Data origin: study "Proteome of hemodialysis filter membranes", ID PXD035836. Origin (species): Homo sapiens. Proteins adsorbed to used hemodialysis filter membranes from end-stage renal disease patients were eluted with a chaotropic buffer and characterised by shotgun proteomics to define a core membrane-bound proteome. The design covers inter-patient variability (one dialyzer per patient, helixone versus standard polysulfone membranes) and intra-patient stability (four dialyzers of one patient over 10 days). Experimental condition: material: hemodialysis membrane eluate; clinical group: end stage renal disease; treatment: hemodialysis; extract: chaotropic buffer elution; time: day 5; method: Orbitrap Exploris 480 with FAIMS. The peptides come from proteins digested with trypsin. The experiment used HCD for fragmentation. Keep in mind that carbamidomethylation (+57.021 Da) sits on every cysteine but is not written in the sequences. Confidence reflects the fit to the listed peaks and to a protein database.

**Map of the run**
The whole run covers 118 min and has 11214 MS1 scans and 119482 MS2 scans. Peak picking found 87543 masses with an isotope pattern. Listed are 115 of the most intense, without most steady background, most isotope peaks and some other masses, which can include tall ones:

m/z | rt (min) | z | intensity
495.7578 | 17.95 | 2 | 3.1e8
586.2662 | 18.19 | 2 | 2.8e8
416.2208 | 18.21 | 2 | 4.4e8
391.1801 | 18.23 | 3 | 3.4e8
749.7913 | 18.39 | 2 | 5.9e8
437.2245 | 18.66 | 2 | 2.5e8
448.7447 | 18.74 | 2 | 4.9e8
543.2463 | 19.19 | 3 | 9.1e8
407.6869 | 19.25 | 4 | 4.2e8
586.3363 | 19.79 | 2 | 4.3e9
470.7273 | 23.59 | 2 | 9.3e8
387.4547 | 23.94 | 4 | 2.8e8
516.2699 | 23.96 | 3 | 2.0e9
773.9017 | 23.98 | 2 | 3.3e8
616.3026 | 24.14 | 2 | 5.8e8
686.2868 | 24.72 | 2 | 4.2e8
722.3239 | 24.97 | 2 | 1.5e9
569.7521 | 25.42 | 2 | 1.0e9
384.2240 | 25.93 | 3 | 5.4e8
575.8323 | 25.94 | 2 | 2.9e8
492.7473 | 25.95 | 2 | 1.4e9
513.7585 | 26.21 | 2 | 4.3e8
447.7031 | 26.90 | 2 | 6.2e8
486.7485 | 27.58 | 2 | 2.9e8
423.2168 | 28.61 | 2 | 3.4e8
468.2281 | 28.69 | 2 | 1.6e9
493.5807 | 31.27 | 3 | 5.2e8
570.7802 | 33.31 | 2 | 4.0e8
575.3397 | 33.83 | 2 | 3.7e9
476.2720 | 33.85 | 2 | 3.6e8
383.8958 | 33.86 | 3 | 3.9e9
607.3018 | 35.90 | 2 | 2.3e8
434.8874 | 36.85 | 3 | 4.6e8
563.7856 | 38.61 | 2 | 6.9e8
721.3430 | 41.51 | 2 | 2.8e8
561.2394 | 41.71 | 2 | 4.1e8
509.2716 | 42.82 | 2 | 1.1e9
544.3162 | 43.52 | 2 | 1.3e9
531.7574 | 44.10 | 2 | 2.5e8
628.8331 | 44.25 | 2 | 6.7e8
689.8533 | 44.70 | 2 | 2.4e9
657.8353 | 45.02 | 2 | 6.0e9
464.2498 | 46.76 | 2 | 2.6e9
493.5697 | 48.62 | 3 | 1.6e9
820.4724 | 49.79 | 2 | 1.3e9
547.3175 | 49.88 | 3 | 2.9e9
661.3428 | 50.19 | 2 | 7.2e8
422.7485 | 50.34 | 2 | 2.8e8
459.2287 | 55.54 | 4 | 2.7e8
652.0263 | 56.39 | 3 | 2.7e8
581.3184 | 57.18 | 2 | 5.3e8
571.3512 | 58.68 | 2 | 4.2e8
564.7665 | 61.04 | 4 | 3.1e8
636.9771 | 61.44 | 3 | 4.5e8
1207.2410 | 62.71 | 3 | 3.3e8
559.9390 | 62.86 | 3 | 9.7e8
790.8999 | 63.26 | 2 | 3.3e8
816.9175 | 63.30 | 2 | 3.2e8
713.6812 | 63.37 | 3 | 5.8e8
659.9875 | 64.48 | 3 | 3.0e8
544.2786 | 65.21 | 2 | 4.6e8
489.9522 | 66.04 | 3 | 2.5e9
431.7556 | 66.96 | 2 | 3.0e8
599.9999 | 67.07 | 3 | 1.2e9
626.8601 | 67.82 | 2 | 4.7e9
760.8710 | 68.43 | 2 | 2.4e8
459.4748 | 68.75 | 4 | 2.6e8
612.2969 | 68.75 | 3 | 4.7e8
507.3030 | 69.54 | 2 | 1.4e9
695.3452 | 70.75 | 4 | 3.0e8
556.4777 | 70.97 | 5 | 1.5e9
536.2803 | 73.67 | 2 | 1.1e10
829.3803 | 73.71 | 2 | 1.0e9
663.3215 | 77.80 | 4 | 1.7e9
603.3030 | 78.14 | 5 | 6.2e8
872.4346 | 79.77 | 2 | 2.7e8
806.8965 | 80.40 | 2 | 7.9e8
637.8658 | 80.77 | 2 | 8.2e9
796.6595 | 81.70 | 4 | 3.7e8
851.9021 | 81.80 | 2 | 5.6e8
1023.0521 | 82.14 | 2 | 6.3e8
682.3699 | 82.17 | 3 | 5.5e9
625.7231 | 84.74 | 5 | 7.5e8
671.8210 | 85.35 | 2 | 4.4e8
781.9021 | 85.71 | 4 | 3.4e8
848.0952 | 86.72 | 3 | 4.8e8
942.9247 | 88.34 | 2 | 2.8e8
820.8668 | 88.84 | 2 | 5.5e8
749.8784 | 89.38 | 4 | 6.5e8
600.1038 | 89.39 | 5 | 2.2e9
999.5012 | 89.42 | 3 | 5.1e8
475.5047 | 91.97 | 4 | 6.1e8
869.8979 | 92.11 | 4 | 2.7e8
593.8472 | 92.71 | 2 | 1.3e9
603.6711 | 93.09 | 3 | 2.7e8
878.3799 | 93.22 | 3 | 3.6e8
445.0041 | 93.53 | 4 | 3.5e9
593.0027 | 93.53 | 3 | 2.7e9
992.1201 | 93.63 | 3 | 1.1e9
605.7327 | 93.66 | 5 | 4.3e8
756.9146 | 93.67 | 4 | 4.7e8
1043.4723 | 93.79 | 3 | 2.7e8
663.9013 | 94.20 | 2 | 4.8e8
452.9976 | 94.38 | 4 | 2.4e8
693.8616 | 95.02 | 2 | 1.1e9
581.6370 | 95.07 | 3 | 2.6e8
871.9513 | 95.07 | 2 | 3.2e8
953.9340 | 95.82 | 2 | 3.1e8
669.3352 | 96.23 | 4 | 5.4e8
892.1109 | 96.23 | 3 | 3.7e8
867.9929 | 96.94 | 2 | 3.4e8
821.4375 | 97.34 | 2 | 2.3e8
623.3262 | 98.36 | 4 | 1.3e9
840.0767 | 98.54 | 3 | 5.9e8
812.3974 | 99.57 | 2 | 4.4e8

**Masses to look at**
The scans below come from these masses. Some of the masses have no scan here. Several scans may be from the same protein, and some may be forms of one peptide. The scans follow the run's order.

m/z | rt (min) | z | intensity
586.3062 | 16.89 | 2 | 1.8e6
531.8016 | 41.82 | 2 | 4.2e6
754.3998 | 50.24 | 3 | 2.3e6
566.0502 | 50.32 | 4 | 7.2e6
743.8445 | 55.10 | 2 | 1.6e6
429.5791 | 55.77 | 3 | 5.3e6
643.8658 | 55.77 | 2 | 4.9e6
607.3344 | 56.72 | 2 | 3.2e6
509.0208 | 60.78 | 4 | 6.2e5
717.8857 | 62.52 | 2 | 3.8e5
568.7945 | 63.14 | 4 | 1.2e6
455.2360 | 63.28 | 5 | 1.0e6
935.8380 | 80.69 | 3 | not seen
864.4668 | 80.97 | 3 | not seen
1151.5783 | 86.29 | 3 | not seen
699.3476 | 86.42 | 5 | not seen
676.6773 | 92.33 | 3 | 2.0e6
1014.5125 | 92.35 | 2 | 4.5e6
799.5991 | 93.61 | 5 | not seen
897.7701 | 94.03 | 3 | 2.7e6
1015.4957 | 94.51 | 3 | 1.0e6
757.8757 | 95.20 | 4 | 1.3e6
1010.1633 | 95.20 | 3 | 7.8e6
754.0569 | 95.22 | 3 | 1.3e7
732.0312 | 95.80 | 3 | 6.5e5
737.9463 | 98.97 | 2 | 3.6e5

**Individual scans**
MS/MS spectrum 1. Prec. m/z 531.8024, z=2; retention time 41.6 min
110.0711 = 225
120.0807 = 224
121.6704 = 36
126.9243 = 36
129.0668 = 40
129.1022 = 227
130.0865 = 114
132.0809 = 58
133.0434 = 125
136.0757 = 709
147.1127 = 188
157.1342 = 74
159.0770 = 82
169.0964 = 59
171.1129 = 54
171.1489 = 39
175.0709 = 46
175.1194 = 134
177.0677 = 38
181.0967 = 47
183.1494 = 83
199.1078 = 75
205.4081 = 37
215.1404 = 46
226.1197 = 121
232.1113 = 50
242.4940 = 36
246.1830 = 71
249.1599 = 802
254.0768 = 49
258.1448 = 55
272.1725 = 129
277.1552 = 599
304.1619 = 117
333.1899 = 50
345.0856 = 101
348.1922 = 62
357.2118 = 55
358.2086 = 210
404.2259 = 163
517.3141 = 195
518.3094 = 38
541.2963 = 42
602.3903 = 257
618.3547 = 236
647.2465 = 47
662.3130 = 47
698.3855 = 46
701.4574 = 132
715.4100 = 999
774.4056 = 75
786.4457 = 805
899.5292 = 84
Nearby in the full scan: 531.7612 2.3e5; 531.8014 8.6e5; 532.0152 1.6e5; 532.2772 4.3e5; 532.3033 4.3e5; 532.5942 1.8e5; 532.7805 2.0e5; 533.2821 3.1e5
Sequence: YLAPTLAASR
Match confidence: near certain, 99%
Peaks accounted for: 136.0757 = immonium Y, 159.0770 = internal AS, 169.0964 = internal AP, 171.1129 = internal PT-CO, 175.1194 = y1, 181.0967 = internal PT-H2O, 199.1078 = internal PT, 215.1404 = internal TL, 249.1599 = a2, 277.1552 = b2, 333.1899 = y3, 348.1922 = b3, 357.2118 = internal TLAA, 358.2086 = y7^2, 404.2259 = y4, 517.3141 = y5, 541.2963 = internal PTLAAS, 618.3547 = y6, 698.3855 = y7-NH3, 715.4100 = y7, 786.4457 = y8, 899.5292 = y9

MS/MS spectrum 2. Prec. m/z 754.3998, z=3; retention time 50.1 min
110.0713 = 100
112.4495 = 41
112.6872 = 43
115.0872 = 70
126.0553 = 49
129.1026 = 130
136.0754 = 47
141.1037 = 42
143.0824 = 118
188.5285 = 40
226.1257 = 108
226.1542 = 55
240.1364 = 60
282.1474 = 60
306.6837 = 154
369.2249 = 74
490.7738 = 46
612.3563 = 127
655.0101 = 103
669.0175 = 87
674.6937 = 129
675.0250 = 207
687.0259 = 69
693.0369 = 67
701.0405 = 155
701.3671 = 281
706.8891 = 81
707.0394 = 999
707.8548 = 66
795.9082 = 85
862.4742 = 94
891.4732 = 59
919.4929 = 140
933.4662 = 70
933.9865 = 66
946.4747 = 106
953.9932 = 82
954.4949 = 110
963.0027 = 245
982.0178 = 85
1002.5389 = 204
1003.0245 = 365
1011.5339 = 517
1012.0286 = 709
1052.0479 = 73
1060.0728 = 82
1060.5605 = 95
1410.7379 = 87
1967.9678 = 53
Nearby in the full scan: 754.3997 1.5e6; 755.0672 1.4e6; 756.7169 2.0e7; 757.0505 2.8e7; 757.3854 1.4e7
Sequence: AAPPSGGPGFLSIERPDSRPPR
Match confidence: very likely, 90%
Peaks accounted for: 115.0872 = a2, 143.0824 = b2, 240.1364 = b3, 282.1474 = internal PPS, 306.6837 = y5^2, 369.2249 = y3, 490.7738 = y8^2, 612.3563 = y5, 674.6937 = y19^3, 675.0250 = y19^3 M+1, 707.0394 = y20^3, 862.4742 = y15^2, 919.4929 = y17^2, 953.9932 = y18-H2O^2, 954.4949 = y18-NH3^2, 963.0027 = y18^2, 1002.5389 = y19-H2O^2, 1003.0245 = y19-NH3^2, 1011.5339 = y19^2, 1012.0286 = y19^2 M+1, 1060.0728 = y20^2

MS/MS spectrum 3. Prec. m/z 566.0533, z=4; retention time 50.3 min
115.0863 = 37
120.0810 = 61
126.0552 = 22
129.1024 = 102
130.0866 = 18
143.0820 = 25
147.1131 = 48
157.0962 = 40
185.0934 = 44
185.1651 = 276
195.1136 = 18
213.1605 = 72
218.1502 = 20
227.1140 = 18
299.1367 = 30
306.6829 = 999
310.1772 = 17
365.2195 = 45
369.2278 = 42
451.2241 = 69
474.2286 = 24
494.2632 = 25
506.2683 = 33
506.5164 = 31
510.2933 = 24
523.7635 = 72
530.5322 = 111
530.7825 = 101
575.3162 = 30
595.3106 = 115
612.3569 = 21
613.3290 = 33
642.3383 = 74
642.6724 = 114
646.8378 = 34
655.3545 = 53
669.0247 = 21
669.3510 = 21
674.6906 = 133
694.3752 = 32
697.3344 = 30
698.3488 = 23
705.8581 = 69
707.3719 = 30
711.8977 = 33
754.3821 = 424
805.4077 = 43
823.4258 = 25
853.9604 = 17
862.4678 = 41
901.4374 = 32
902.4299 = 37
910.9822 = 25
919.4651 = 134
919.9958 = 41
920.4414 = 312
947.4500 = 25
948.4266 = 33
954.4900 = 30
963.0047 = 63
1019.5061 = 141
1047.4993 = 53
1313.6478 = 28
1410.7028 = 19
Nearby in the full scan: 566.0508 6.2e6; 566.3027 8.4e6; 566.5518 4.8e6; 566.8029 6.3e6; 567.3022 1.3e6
Same neutral mass as scan 2, in a different charge state and at about the same time. Recurring here: scan 2's b2, y3, y5, y5^2, y15^2, y18^2 and y19^3.
Sequence: AAPPSGGPGFLSIERPDSRPPR
Match confidence: very likely, 90%
Peaks accounted for: 115.0863 = a2, 120.0810 = immonium F, 143.0820 = b2, 299.1367 = internal PSGG, 306.6829 = y5^2, 369.2278 = y3, 506.2683 = y19^4, 506.5164 = y19^4 M+1, 530.5322 = y20^4, 530.7825 = y20^4 M+1, 575.3162 = y15^3, 612.3569 = y5, 613.3290 = y17^3, 642.3383 = y18^3, 642.6724 = y18^3 M+1, 646.8378 = y11-NH3^2, 655.3545 = y11^2, 674.6906 = y19^3, 711.8977 = y12^2, 853.9604 = y15-NH3^2, 862.4678 = y15^2, 910.9822 = y17-NH3^2, 954.4900 = y18-NH3^2, 963.0047 = y18^2

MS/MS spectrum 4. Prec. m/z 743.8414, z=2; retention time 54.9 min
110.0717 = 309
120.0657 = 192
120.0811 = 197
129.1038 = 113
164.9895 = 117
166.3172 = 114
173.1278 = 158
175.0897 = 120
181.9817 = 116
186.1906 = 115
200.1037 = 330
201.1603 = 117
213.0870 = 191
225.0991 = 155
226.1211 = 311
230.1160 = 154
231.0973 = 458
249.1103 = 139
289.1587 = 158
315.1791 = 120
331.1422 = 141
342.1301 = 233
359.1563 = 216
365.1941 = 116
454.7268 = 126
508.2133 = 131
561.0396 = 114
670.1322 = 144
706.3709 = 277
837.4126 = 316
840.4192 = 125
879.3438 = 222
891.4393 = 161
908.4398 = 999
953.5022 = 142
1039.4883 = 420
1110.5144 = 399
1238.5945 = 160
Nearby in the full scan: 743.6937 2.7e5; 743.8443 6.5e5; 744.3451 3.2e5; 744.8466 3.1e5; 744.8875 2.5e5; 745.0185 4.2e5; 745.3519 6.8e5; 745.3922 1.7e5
Sequence: GVAHNNLMAMAQET
Match confidence: near certain, 99%
Peaks accounted for: 110.0717 = immonium H, 120.0657 = y1, 129.1038 = a2, 200.1037 = internal AQ, 231.0973 = y2-H2O, 249.1103 = y2, 359.1563 = y3-H2O, 365.1941 = b4, 454.7268 = b9^2, 706.3709 = b7, 837.4126 = b8, 908.4398 = b9, 1039.4883 = b10, 1110.5144 = b11, 1238.5945 = b12

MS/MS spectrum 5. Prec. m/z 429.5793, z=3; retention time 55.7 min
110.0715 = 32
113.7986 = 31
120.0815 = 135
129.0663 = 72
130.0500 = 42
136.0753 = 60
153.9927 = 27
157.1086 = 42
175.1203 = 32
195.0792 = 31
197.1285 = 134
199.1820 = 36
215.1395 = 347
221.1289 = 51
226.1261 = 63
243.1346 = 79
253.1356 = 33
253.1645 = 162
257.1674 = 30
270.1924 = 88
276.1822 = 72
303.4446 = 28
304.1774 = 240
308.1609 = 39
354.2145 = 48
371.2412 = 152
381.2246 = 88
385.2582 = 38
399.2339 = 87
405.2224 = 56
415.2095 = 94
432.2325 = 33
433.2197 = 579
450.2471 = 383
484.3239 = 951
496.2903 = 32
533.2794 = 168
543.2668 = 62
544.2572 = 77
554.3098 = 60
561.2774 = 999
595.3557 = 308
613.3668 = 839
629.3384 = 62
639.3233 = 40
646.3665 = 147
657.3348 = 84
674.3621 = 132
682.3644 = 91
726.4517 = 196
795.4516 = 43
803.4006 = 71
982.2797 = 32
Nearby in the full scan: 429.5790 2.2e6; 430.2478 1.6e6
Sequence: RFEQLELRPV
Match confidence: near certain, 99%
Peaks accounted for: 120.0815 = immonium F, 197.1285 = y2-H2O, 215.1395 = y2, 243.1346 = internal LE, 270.1924 = internal LR, 276.1822 = a2, 304.1774 = b2, 354.2145 = y3-NH3, 371.2412 = y3, 381.2246 = internal ELR-H2O, 399.2339 = internal ELR, 405.2224 = a3, 415.2095 = b3-H2O, 433.2197 = b3, 484.3239 = y4, 496.2903 = internal ELRP, 533.2794 = a4, 543.2668 = b4-H2O, 544.2572 = b4-NH3, 561.2774 = b4, 595.3557 = y5-H2O, 613.3668 = y5, 646.3665 = a5, 657.3348 = b5-NH3, 674.3621 = b5, 726.4517 = y6, 803.4006 = b6

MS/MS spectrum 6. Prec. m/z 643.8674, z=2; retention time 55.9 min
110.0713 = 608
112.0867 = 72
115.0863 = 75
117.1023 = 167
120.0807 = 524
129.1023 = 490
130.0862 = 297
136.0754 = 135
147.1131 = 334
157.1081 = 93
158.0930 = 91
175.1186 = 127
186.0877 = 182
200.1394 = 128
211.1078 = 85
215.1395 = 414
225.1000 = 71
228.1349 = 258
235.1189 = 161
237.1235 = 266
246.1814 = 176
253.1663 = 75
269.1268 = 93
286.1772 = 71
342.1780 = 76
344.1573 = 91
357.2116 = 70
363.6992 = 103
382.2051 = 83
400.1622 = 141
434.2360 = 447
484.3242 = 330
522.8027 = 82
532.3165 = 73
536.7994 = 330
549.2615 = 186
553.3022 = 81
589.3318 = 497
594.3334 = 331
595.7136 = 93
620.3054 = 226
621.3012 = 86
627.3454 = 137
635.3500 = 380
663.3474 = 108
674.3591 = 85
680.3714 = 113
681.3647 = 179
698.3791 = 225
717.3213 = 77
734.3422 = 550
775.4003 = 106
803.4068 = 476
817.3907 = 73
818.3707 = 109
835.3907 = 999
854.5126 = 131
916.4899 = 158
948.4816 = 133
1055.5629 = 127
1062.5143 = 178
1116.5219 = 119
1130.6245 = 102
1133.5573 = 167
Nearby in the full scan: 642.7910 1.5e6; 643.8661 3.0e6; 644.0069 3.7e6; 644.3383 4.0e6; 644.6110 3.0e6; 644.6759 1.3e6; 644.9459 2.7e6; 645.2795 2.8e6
Same neutral mass as scan 5, at another charge and at about the same time. Shared peaks include scan 5's b5, b6, y2 and y4.
Sequence: RFEQLELRPV
Match confidence: near certain, 99%
Peaks accounted for: 112.0867 = immonium R-NH3, 120.0807 = immonium F, 215.1395 = y2, 484.3242 = y4, 536.7994 = b8^2, 635.3500 = precursor-NH3^2, 674.3591 = b5, 803.4068 = b6, 854.5126 = y7, 916.4899 = b7, 1055.5629 = b8-NH3, 1130.6245 = y9

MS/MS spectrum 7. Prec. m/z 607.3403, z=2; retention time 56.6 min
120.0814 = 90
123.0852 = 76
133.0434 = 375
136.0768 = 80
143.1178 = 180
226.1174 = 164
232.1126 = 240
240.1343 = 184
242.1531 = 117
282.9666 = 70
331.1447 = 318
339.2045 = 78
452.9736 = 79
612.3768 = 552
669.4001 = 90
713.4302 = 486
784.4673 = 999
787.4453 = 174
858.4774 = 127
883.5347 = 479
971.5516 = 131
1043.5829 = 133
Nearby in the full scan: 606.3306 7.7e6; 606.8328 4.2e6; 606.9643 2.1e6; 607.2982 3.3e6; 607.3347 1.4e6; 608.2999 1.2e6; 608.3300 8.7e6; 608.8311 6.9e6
Sequence: GLCVATPVQLR
Match confidence: near certain, 99%
Peaks accounted for: 133.0434 = immonium C(cam), 143.1178 = a2, 331.1447 = b3, 612.3768 = y5, 713.4302 = y6, 784.4673 = y7, 883.5347 = y8, 1043.5829 = y9

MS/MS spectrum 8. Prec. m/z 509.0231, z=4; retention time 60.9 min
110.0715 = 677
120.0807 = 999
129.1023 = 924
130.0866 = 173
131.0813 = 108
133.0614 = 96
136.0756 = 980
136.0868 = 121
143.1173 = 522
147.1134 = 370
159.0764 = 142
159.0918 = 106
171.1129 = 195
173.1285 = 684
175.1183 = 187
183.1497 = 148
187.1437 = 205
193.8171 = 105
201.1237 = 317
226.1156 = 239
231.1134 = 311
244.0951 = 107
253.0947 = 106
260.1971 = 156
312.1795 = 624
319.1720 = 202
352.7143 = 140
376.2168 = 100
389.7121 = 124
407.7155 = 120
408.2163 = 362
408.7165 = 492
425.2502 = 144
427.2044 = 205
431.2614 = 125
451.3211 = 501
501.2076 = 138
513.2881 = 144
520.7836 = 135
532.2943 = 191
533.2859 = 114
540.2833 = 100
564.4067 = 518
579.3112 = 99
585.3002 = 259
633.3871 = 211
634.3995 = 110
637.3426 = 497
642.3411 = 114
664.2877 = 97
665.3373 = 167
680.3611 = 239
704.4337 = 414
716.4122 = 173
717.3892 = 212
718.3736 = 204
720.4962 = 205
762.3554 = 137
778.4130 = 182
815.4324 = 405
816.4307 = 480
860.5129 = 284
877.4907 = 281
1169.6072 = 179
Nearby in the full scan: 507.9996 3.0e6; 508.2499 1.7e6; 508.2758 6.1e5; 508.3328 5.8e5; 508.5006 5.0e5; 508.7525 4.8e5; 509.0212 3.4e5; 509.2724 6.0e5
Sequence: IHREELVYELNPLDHR
Match confidence: near certain, 99%
Peaks accounted for: 110.0715 = immonium H, 136.0756 = immonium Y, 175.1183 = y1, 312.1795 = y2, 319.1720 = y5^2, 389.7121 = b6^2, 427.2044 = y3, 520.7836 = b8^2, 540.2833 = y4, 585.3002 = b9^2, 637.3426 = y5, 665.3373 = b5, 778.4130 = b6, 877.4907 = b7, 1169.6072 = b9

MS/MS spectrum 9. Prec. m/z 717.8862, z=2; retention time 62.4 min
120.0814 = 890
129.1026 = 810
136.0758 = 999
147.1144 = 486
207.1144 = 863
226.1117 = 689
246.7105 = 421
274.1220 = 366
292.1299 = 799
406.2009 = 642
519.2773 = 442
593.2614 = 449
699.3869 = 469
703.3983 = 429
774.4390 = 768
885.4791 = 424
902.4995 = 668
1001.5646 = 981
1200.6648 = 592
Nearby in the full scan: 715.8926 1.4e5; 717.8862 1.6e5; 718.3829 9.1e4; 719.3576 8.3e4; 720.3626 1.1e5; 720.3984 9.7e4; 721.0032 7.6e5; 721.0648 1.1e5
Sequence: AYGAAVQAAILSGDK
Match confidence: near certain, 99%
Peaks accounted for: 129.1026 = y1-H2O, 136.0758 = immonium Y, 147.1144 = y1, 207.1144 = a2, 274.1220 = b3-H2O, 292.1299 = b3, 406.2009 = y4, 519.2773 = y5, 703.3983 = y7, 774.4390 = y8, 885.4791 = y9-NH3, 902.4995 = y9, 1001.5646 = y10, 1200.6648 = y13

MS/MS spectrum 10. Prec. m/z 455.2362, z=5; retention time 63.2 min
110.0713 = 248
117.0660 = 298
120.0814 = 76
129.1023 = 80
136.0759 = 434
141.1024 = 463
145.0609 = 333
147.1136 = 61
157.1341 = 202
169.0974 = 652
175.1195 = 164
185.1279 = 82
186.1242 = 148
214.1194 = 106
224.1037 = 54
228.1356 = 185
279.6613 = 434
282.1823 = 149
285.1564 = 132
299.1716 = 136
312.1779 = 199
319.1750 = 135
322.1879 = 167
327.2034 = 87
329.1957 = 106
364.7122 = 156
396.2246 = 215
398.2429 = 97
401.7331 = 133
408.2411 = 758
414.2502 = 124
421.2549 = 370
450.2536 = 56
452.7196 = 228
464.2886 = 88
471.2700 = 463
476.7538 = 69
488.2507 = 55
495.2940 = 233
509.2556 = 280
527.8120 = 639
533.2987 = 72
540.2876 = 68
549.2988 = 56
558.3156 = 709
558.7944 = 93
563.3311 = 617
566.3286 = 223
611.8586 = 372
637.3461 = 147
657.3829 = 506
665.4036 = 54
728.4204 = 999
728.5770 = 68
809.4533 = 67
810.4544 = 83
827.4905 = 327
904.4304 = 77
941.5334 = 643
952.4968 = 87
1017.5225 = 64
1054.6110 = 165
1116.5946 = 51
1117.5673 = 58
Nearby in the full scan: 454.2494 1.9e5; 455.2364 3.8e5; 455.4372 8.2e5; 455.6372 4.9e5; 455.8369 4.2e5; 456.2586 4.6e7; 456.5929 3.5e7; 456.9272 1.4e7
Sequence: none found

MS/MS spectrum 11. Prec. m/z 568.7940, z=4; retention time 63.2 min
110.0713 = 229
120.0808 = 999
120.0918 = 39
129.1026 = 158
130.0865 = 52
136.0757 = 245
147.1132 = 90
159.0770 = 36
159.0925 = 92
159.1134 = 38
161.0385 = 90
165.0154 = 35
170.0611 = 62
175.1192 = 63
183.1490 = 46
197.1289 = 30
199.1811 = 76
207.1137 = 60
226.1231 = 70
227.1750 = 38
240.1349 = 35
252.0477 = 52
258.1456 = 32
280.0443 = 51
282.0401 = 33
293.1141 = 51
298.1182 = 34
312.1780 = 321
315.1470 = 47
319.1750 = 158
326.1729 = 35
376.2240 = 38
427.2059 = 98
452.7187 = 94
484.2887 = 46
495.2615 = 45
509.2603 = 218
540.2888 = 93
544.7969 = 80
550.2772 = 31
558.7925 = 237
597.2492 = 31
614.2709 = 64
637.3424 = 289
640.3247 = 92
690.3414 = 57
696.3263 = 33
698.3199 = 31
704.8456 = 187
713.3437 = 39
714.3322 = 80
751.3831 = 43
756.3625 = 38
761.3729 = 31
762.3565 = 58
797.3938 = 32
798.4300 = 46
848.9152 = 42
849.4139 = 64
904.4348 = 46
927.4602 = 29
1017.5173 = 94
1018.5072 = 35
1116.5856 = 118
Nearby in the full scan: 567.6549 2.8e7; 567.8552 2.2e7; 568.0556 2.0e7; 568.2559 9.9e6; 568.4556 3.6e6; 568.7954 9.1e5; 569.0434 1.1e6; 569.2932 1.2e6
Compared with scan 8, this peptide measures about 239.08 Da heavier. The peaks in common include scan 8's y1, y2, y3, y4, y5 and y5^2. Moved by the same mass, divided by the ion's charge: scan 8's b5 to 904.4348 (b8 here), b6 to 1017.5173 (b9 here), b6^2 to 509.2603 (b9^2 here), b7 to 1116.5856 (b10 here), b8^2 to 640.3247 (b11^2 here).
Sequence: [Glu->pyro-Glu]-EGAIHREELVYELNPLDHR
Match confidence: likely, 65%
Peaks accounted for: 110.0713 = immonium H, 136.0757 = immonium Y, 175.1192 = y1, 293.1141 = internal YE, 312.1780 = y2, 319.1750 = y5^2, 326.1729 = internal PLD, 376.2240 = internal LVY, 427.2059 = y3, 452.7187 = b8^2, 509.2603 = b9^2, 540.2888 = y4, 550.2772 = b10-NH3^2, 558.7925 = b10^2, 637.3424 = y5, 640.3247 = b11^2, 696.3263 = b12-NH3^2, 704.8456 = b12^2, 751.3831 = y6, 904.4348 = b8, 1017.5173 = b9, 1116.5856 = b10

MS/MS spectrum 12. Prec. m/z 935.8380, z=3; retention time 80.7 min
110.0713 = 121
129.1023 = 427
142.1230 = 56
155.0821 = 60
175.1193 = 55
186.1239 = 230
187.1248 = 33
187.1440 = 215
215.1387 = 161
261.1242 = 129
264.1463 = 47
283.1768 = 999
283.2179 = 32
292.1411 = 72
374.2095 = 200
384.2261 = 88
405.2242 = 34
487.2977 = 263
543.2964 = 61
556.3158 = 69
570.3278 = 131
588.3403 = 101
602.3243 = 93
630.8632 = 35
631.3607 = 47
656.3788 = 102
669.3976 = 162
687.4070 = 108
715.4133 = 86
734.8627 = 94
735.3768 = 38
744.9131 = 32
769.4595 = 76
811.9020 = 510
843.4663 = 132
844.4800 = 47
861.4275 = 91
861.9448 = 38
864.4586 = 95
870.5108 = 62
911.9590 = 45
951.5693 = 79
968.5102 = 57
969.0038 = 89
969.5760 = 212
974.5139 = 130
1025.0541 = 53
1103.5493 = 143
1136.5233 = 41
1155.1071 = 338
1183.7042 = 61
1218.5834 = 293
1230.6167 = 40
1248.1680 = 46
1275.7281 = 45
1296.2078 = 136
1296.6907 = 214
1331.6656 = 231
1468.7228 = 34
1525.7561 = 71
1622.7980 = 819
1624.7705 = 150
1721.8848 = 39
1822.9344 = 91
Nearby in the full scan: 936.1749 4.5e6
Sequence: ITPGKPYILTVPGHLDEMQLDIQAR
Match confidence: near certain, 99%
Peaks accounted for: 110.0713 = immonium H, 155.0821 = internal PG, 175.1193 = y1, 186.1239 = internal GK, 187.1248 = internal GK M+1, 187.1440 = a2, 215.1387 = b2, 261.1242 = internal PY, 283.1768 = internal PGK, 292.1411 = internal PGH, 374.2095 = y3, 384.2261 = internal TPGK, 405.2242 = internal PGHL, 487.2977 = y4, 543.2964 = internal PGKPY, 588.3403 = internal PYILT, 602.3243 = y5, 656.3788 = internal PGKPYI, 669.3976 = b13^2, 687.4070 = internal PYILTV, 715.4133 = y6, 734.8627 = y12^2, 811.9020 = y14^2, 843.4663 = y7, 861.4275 = y15^2, 864.4586 = y23^3, 870.5108 = b8, 911.9590 = y16^2, 968.5102 = y17^2, 969.0038 = y17^2 M+1, 974.5139 = y8, 1025.0541 = y18^2, 1103.5493 = y9, 1155.1071 = y20^2, 1183.7042 = b11, 1218.5834 = y10, 1296.2078 = y23^2, 1331.6656 = y11, 1468.7228 = y12, 1525.7561 = y13, 1622.7980 = y14, 1721.8848 = y15, 1822.9344 = y16

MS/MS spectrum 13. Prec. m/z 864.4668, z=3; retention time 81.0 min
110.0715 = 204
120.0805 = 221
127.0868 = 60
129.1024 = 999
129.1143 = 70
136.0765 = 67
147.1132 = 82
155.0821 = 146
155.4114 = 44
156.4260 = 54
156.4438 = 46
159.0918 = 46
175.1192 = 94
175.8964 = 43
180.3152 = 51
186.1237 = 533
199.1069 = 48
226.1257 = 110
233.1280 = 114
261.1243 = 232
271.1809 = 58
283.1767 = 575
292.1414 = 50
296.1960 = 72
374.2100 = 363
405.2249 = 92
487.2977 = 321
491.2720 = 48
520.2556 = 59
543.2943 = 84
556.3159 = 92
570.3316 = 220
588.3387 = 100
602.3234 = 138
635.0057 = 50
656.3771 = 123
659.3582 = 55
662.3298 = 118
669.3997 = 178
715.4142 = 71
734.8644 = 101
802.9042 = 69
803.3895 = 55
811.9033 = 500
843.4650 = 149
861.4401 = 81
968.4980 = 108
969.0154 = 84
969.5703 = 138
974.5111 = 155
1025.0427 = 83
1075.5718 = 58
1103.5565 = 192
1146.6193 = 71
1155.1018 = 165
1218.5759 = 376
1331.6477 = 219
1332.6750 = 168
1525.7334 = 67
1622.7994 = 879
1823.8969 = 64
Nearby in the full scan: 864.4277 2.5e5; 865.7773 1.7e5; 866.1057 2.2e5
Against scan 12, the neutral mass is about 214.11 Da lighter. The peaks in common include that scan's y12^2, y13, y14, y14^2, y15^2, y17^2, y18^2 and y20^2. Shifted by that mass: scan 12's b11 to 969.5703 (b9 here).
Sequence: PGKPYILTVPGHLDEMQLDIQAR
Match confidence: near certain, 99%
Peaks accounted for: 110.0715 = immonium H, 127.0868 = a2, 129.1143 = immonium R, 136.0765 = immonium Y, 155.0821 = b2, 175.1192 = y1, 186.1237 = internal GK, 233.1280 = internal PY-CO, 261.1243 = internal PY, 283.1767 = b3, 292.1414 = internal PGH, 374.2100 = y3, 405.2249 = internal PGHL, 487.2977 = y4, 520.2556 = internal PGHLD, 543.2943 = b5, 588.3387 = internal PYILT, 602.3234 = y5, 656.3771 = b6, 715.4142 = y6, 734.8644 = y12^2, 802.9042 = y14-H2O^2, 803.3895 = y14-NH3^2, 811.9033 = y14^2, 843.4650 = y7, 861.4401 = y15^2, 968.4980 = y17^2, 969.5703 = b9, 974.5111 = y8, 1025.0427 = y18^2, 1103.5565 = y9, 1155.1018 = y20^2, 1218.5759 = y10, 1331.6477 = y11, 1525.7334 = y13, 1622.7994 = y14

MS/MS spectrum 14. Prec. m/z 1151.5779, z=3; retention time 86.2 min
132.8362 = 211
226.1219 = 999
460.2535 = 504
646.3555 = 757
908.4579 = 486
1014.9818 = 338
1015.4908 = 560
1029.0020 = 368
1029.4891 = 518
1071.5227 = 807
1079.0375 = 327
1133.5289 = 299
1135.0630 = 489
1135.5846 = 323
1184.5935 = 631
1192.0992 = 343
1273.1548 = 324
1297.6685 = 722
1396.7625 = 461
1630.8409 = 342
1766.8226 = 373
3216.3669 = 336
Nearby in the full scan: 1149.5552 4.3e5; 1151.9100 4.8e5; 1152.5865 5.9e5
Sequence: LTSLSDRYVSHFETEGPHVLLYFDSVPTSR
Match confidence: very likely, 90%
Peaks accounted for: 460.2535 = y4, 646.3555 = y6, 908.4579 = y8, 1015.4908 = y18-NH3^2, 1029.0020 = b18^2, 1071.5227 = y9, 1135.0630 = b20^2, 1184.5935 = y10, 1273.1548 = b22^2, 1297.6685 = y11, 1396.7625 = y12, 1630.8409 = y14

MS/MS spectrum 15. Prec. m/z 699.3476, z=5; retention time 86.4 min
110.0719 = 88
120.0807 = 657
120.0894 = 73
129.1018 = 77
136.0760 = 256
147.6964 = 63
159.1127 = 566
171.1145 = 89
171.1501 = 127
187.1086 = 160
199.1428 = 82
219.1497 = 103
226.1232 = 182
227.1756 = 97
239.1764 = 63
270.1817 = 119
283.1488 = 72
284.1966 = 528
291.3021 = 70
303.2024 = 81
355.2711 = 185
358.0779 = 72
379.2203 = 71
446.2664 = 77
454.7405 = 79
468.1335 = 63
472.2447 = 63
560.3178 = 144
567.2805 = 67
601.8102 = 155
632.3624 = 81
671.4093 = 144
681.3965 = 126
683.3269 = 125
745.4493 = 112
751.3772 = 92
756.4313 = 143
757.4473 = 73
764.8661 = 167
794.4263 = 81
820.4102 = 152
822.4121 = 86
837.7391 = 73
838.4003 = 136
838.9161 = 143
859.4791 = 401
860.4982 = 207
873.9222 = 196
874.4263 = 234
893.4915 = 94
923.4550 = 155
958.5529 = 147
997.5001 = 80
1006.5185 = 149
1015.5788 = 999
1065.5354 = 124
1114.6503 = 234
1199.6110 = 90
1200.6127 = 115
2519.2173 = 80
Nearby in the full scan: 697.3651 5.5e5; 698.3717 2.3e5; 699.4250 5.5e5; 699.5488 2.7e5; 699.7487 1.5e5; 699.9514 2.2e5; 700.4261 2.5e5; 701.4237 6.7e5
Sequence: SVFVDHHLAPSFYFVAFYYHGDHPVANSLR
Match confidence: very likely, 90%
Peaks accounted for: 110.0719 = immonium H, 120.0807 = immonium F, 136.0760 = immonium Y, 159.1127 = a2, 187.1086 = b2, 472.2447 = y4-NH3, 560.3178 = y5, 601.8102 = y11^2, 683.3269 = y12^2, 756.4313 = y7, 764.8661 = y13^2, 838.4003 = y14^2, 873.9222 = b15^2, 874.4263 = b15^2 M+1, 893.4915 = y8, 923.4550 = y16^2, 1006.5185 = b9, 1065.5354 = y10

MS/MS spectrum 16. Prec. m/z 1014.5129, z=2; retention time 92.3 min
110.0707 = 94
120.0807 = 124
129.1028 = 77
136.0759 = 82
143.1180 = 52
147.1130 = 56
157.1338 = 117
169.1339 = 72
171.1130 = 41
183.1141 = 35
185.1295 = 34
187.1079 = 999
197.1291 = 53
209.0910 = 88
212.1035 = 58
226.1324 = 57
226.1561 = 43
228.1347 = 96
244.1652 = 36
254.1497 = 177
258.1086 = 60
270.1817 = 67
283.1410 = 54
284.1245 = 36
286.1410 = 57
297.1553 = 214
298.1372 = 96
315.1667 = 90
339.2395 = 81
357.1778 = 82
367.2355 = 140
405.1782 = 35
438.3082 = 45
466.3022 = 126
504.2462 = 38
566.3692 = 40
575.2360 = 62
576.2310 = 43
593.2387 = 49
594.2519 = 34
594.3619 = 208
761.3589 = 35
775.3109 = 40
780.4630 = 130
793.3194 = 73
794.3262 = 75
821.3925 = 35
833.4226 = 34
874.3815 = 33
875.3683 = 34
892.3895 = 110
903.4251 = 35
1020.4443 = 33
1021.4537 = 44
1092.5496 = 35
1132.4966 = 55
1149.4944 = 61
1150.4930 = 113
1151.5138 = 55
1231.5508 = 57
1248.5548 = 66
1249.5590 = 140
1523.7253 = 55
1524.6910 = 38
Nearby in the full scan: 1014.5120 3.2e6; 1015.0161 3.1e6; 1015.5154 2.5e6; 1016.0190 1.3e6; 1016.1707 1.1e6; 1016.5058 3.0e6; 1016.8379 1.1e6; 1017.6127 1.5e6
Sequence: ECVGFEAVQEVPVGLVQPA
Match confidence: very likely, 90%
Peaks accounted for: 120.0807 = immonium F, 187.1079 = y2, 254.1497 = internal PVG, 270.1817 = internal VGL, 297.1553 = y3-H2O, 298.1372 = y3-NH3, 315.1667 = y3, 357.1778 = internal VQE, 367.2355 = internal PVGL, 405.1782 = internal GFEA, 466.3022 = internal PVGLV, 593.2387 = b5, 594.3619 = internal PVGLVQ, 775.3109 = b7-H2O, 780.4630 = y8, 793.3194 = b7, 874.3815 = b8-H2O, 892.3895 = b8, 1020.4443 = b9, 1149.4944 = b10, 1248.5548 = b11

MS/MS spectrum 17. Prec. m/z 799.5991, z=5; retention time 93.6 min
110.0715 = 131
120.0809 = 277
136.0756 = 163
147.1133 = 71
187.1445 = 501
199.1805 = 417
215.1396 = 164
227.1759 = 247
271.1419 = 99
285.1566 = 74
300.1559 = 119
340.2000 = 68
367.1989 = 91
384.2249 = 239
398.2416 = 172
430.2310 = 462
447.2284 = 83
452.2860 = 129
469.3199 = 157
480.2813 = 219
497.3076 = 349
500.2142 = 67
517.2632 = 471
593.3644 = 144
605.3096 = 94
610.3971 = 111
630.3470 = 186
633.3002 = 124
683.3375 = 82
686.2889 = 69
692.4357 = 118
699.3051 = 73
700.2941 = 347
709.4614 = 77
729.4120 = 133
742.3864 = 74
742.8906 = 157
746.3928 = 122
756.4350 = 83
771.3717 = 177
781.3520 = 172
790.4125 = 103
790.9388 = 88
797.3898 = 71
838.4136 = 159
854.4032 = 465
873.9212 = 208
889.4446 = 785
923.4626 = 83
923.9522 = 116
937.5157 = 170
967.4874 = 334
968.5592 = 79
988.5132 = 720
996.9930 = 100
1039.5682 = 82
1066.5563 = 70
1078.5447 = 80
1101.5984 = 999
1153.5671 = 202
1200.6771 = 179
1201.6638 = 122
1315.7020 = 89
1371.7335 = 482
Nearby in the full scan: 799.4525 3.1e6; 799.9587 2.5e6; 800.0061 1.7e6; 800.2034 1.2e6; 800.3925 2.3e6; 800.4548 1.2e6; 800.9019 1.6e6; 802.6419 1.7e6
Against scan 15, the neutral mass is about 501.26 Da heavier. The peaks in common include that scan's y7, y12^2, y14^2 and y16^2.
Sequence: TLTSVSVFVDHHLAPSFYFVAFYYHGDHPVANSLR
Match confidence: toss-up, 60%
Peaks accounted for: 110.0715 = immonium H, 120.0809 = immonium F, 136.0756 = immonium Y, 187.1445 = a2, 215.1396 = b2, 683.3375 = y12^2, 756.4350 = y7, 797.3898 = y20^3, 838.4136 = y14^2, 873.9212 = y15^2, 923.4626 = y16^2, 996.9930 = y17^2

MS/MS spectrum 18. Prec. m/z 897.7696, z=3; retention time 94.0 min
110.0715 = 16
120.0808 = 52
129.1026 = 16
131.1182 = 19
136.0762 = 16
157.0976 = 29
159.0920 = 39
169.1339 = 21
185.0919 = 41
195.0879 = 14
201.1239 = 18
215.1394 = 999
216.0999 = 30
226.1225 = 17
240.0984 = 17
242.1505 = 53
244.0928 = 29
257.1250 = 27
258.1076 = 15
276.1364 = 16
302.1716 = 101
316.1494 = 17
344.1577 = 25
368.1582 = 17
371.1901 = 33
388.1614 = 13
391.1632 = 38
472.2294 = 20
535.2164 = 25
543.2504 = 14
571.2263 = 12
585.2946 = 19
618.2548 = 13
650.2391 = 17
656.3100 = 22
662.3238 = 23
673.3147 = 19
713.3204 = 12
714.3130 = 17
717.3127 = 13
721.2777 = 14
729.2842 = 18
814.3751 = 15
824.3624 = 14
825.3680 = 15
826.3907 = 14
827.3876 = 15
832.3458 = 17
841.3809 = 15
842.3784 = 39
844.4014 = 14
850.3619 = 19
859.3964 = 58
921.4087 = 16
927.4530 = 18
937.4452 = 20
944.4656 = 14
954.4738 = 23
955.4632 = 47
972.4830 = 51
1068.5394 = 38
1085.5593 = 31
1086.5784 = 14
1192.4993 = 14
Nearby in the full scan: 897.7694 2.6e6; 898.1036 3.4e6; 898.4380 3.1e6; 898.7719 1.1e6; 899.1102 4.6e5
Sequence: LQETSNWLLSQQQADGSFQDLSPV
Match confidence: very likely, 90%
Peaks accounted for: 120.0808 = immonium F, 157.0976 = internal SP-CO, 159.0920 = immonium W, 185.0919 = internal SP, 201.1239 = internal LS, 215.1394 = y2, 216.0999 = internal SQ, 240.0984 = internal QE-H2O, 242.1505 = b2, 244.0928 = internal QD, 257.1250 = internal QQ, 258.1076 = internal QE, 276.1364 = internal FQ, 302.1716 = y3, 316.1494 = internal DLS, 344.1577 = internal SQQ, 371.1901 = b3, 388.1614 = internal SNW, 391.1632 = internal FQD, 673.3147 = b6, 841.3809 = b7-H2O, 842.3784 = b7-NH3, 859.3964 = b7, 954.4738 = b8-H2O, 955.4632 = b8-NH3, 972.4830 = b8, 1068.5394 = b9-NH3, 1085.5593 = b9

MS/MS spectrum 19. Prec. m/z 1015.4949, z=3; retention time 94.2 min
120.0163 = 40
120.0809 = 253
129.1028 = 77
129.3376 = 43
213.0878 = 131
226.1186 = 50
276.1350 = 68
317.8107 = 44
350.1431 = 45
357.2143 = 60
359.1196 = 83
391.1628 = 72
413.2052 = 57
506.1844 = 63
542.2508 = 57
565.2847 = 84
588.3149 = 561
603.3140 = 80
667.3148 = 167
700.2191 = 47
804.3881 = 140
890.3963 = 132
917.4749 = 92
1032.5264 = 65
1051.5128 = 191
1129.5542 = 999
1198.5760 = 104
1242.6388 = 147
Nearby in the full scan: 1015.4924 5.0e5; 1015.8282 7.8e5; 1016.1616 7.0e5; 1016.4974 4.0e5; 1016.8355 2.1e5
Sequence: KEVYM[Oxidation]PSSIFQDDFVIPDISEPGTWK
Match confidence: very likely, 90%
Peaks accounted for: 120.0809 = immonium F, 129.1028 = y1-H2O, 213.0878 = internal PD, 276.1350 = internal FQ, 357.2143 = b3, 359.1196 = internal QDD, 391.1628 = internal FQD, 413.2052 = internal PDIS, 542.2508 = internal PDISE, 565.2847 = y10^2, 588.3149 = y5, 603.3140 = b5-CH4SO, 667.3148 = b5, 804.3881 = y7, 917.4749 = y8, 1051.5128 = b9, 1129.5542 = y10, 1198.5760 = b10, 1242.6388 = y11

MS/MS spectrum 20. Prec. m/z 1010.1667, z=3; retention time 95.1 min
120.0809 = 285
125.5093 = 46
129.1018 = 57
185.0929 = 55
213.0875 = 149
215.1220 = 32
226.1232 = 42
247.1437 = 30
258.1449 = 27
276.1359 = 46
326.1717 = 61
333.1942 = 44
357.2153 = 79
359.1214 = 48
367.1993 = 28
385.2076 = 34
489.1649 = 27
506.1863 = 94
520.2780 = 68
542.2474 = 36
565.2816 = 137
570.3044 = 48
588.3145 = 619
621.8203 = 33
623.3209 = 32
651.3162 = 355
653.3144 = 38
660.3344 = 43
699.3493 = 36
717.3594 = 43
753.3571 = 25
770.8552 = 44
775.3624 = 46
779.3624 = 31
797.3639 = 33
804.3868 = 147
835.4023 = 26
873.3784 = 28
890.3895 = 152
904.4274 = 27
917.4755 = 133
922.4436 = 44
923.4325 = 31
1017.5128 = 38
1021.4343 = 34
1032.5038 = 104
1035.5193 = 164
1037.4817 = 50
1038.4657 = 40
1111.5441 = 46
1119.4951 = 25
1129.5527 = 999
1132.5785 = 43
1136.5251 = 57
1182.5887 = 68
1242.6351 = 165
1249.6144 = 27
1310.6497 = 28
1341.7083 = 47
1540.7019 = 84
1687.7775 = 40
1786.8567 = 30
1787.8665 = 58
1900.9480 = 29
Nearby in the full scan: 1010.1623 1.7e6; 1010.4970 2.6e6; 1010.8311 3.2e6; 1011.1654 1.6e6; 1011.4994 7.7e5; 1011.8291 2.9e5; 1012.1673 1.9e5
Relative to scan 19, this peptide measures about 15.98 Da lighter. Shared peaks include that scan's b3, y5, y7, y8, y10, y10^2 and y11. Shifted by that mass: that scan's b5 to 651.3162, b9 to 1035.5193, b10 to 1182.5887.
Sequence: KEVYMPSSIFQDDFVIPDISEPGTWK
Match confidence: near certain, 99%
Peaks accounted for: 120.0809 = immonium F, 129.1018 = y1-H2O, 185.0929 = internal PS, 213.0875 = internal PD, 247.1437 = internal FV, 258.1449 = b2, 276.1359 = internal FQ, 326.1717 = internal IPD, 333.1942 = y2, 357.2153 = b3, 359.1214 = internal QDD, 385.2076 = internal PSSI, 506.1863 = internal FQDD, 520.2780 = b4, 542.2474 = internal PDISE, 565.2816 = y10^2, 570.3044 = y5-H2O, 588.3145 = y5, 621.8203 = y11^2, 623.3209 = a5, 651.3162 = b5, 660.3344 = internal PSSIFQ, 699.3493 = y6-H2O, 717.3594 = y6, 770.8552 = b13^2, 804.3868 = y7, 835.4023 = b7, 904.4274 = b8-H2O, 917.4755 = y8, 922.4436 = b8, 1017.5128 = b9-H2O, 1032.5038 = y9, 1035.5193 = b9, 1111.5441 = y10-H2O, 1129.5527 = y10, 1182.5887 = b10, 1242.6351 = y11, 1310.6497 = b11, 1341.7083 = y12, 1540.7019 = b13, 1687.7775 = b14, 1786.8567 = b15, 1787.8665 = b15 M+1

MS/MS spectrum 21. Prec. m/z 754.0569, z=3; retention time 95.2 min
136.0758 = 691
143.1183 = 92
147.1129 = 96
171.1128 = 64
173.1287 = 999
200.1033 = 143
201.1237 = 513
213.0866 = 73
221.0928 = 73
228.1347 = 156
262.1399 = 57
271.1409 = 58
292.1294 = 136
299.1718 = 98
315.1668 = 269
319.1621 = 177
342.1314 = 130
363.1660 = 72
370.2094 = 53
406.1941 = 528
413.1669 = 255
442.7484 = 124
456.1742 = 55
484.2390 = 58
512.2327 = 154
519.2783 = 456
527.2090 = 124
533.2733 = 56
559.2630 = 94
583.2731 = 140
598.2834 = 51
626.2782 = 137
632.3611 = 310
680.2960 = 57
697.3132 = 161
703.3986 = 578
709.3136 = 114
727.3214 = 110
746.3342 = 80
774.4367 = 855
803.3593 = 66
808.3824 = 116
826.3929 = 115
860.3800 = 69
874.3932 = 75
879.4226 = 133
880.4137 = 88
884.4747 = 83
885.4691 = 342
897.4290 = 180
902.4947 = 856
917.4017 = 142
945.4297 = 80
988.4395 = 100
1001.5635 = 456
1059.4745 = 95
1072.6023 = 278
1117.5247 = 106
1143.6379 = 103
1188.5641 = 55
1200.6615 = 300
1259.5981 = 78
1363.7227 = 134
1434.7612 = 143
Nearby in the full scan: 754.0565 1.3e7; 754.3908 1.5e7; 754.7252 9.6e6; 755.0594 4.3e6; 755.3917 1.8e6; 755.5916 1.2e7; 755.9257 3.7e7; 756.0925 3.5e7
Relative to scan 9, the neutral mass is about 825.39 Da heavier. Shared peaks include scan 9's y1, y4, y5, y7, y8, y9, y10 and y13. Shifted by that mass: that scan's b3 to 1117.5247 (b11 here).
Sequence: SINPDEAVAYGAAVQAAILSGDK
Match confidence: near certain, 99%
Peaks accounted for: 136.0758 = immonium Y, 143.1183 = internal AV-CO, 147.1129 = y1, 171.1128 = internal AV, 173.1287 = a2, 200.1033 = internal QA, 201.1237 = b2, 213.0866 = internal PD, 221.0928 = internal YG, 228.1347 = internal IN, 262.1399 = y2, 271.1409 = internal QAA, 292.1294 = internal AYG, 299.1718 = internal AVQ, 315.1668 = b3, 319.1621 = y3, 342.1314 = internal PDE, 363.1660 = internal AYGA, 370.2094 = internal AAVQ, 406.1941 = y4, 413.1669 = internal PDEA, 442.7484 = y9-H2O^2, 456.1742 = internal NPDE, 512.2327 = internal PDEAV, 519.2783 = y5, 583.2731 = internal PDEAVA, 632.3611 = y6, 703.3986 = y7, 709.3136 = b7-H2O, 727.3214 = b7, 774.4367 = y8, 808.3824 = b8-H2O, 826.3929 = b8, 879.4226 = b9-H2O, 880.4137 = b9-NH3, 885.4691 = y9-NH3, 897.4290 = b9, 902.4947 = y9, 1001.5635 = y10, 1072.6023 = y11, 1117.5247 = b11, 1143.6379 = y12, 1188.5641 = b12, 1200.6615 = y13, 1259.5981 = b13, 1363.7227 = y14, 1434.7612 = y15

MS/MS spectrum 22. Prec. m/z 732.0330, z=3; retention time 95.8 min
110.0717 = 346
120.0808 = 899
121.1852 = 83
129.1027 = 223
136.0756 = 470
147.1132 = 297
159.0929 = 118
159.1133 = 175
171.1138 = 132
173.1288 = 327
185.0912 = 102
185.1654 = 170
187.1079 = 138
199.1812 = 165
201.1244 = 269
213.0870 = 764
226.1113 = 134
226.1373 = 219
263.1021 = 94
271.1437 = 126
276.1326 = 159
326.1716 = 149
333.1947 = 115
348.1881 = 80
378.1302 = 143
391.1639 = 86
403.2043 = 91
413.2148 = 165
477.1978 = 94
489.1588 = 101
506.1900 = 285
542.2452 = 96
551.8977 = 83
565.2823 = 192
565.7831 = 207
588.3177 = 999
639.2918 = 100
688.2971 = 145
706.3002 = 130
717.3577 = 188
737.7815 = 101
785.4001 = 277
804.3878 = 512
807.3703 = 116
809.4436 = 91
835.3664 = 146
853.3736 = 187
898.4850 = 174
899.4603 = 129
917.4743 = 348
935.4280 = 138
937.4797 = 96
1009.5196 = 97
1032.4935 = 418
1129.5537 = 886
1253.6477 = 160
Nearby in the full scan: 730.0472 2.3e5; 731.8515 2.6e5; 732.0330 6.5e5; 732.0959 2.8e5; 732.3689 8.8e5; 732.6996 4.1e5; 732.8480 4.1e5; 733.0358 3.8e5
Compared with scan 20, the neutral mass is about 834.40 Da lighter. Recurring here: scan 20's y2, y5, y6, y7, y8, y9, y10 and y10^2. Shifted by that mass: scan 20's b9 to 201.1244 (b2 here), b10 to 348.1881 (b3 here), b13 to 706.3002 (b6 here), b14 to 853.3736 (b7 here).
Sequence: SIFQDDFVIPDISEPGTWK
Match confidence: near certain, 99%
Peaks accounted for: 120.0808 = immonium F, 129.1027 = y1-H2O, 147.1132 = y1, 159.0929 = immonium W, 173.1288 = a2, 185.0912 = internal PD-CO, 201.1244 = b2, 213.0870 = internal PD, 263.1021 = internal DF, 276.1326 = internal FQ, 326.1716 = internal IPD, 333.1947 = y2, 348.1881 = b3, 378.1302 = internal DDF, 391.1639 = internal FQD, 477.1978 = internal DDFV, 506.1900 = internal FQDD, 542.2452 = internal PDISE, 565.2823 = y10^2, 565.7831 = y10^2 M+1, 588.3177 = y5, 688.2971 = b6-H2O, 706.3002 = b6, 717.3577 = y6, 804.3878 = y7, 835.3664 = b7-H2O, 853.3736 = b7, 899.4603 = y8-H2O, 917.4743 = y8, 935.4280 = b8-NH3, 1032.4935 = y9, 1129.5537 = y10

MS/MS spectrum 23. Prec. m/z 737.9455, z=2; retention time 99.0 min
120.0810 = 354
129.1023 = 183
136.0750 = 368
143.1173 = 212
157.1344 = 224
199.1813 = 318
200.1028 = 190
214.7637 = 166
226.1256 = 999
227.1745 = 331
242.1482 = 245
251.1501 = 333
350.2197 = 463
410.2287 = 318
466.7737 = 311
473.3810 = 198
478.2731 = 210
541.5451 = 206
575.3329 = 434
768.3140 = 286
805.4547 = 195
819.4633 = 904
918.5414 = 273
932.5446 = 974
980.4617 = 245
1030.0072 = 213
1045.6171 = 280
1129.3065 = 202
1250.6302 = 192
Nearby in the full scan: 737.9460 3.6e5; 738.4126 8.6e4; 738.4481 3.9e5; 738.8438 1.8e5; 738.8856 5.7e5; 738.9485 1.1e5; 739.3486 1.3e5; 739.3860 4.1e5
Sequence: HLVPGAPFLLQALV
Match confidence: likely, 80%
Peaks accounted for: 120.0810 = immonium F, 199.1813 = internal LL-CO, 200.1028 = internal QA, 227.1745 = internal LL, 251.1501 = b2, 350.2197 = b3, 410.2287 = b8^2, 466.7737 = b9^2, 575.3329 = b6, 819.4633 = b8, 932.5446 = b9, 1045.6171 = b10

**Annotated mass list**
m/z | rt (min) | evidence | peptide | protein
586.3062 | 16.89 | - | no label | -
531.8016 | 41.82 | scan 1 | YLAPTLAASR | C4B (or a close relative)
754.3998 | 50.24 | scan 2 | AAPPSGGPGFLSIERPDSRPPR | C4B (or a close relative)
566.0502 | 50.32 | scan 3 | AAPPSGGPGFLSIERPDSRPPR | C4B (or a close relative)
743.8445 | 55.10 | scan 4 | GVAHNNLMAMAQET | C4B (or a close relative)
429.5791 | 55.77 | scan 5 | RFEQLELRPV | C4B (or a close relative)
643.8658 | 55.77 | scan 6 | RFEQLELRPV | C4B (or a close relative)
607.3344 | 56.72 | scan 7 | GLCVATPVQLR | C4B (or a close relative)
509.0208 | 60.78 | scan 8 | IHREELVYELNPLDHR | C4B (or a close relative)
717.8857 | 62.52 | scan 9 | AYGAAVQAAILSGDK | HSPA8
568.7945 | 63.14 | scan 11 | [Glu->pyro-Glu]-EGAIHREELVYELNPLDHR (uncertain) | C4B (or a close relative), if the peptide is right
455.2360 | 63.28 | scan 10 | no label | -
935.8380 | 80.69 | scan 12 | ITPGKPYILTVPGHLDEMQLDIQAR | C4B (or a close relative)
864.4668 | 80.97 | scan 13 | PGKPYILTVPGHLDEMQLDIQAR | C4B (or a close relative)
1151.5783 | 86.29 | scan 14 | LTSLSDRYVSHFETEGPHVLLYFDSVPTSR | C4B (or a close relative)
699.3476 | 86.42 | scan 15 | SVFVDHHLAPSFYFVAFYYHGDHPVANSLR | C4B (or a close relative)
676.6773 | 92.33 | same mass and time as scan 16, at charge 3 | ECVGFEAVQEVPVGLVQPA | C4B (or a close relative)
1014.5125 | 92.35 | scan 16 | ECVGFEAVQEVPVGLVQPA | C4B (or a close relative)
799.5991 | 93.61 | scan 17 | TLTSVSVFVDHHLAPSFYFVAFYYHGDHPVANSLR (uncertain) | C4B (or a close relative), if the peptide is right
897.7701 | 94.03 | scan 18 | LQETSNWLLSQQQADGSFQDLSPV | C4B
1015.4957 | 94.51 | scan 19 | KEVYM[Oxidation]PSSIFQDDFVIPDISEPGTWK | C4B (or a close relative)
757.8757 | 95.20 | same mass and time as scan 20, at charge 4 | KEVYMPSSIFQDDFVIPDISEPGTWK | C4B (or a close relative)
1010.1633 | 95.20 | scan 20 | KEVYMPSSIFQDDFVIPDISEPGTWK | C4B (or a close relative)
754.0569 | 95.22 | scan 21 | SINPDEAVAYGAAVQAAILSGDK | HSPA8
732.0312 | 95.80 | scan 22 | SIFQDDFVIPDISEPGTWK | C4B (or a close relative)
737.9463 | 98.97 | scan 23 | HLVPGAPFLLQALV (uncertain) | C4B (or a close relative), if the peptide is right

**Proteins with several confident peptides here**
- Scans 1, 2, 3, 4, 5, 6, 7, 8, 12, 13, 14, 15, 16, 18, 19, 20 and 22: 14 peptides of Complement C4-B (C4B, P0C0L5). These scans cover residues 189-214, 245-269, 463-484, 530-559, 818-828, 845-854, 939-954, 1017-1026, 1100-1123, 1211-1224 and 1504-1552 of its 1744 residues. 13 of the peptides could also come from a close relative. Scans 11, 17 and 23 may belong here too.
- Scans 9 and 21: 2 peptides of Heat shock cognate 71 kDa protein (HSPA8, P11142). These scans cover residues 362-384 of its 646 residues.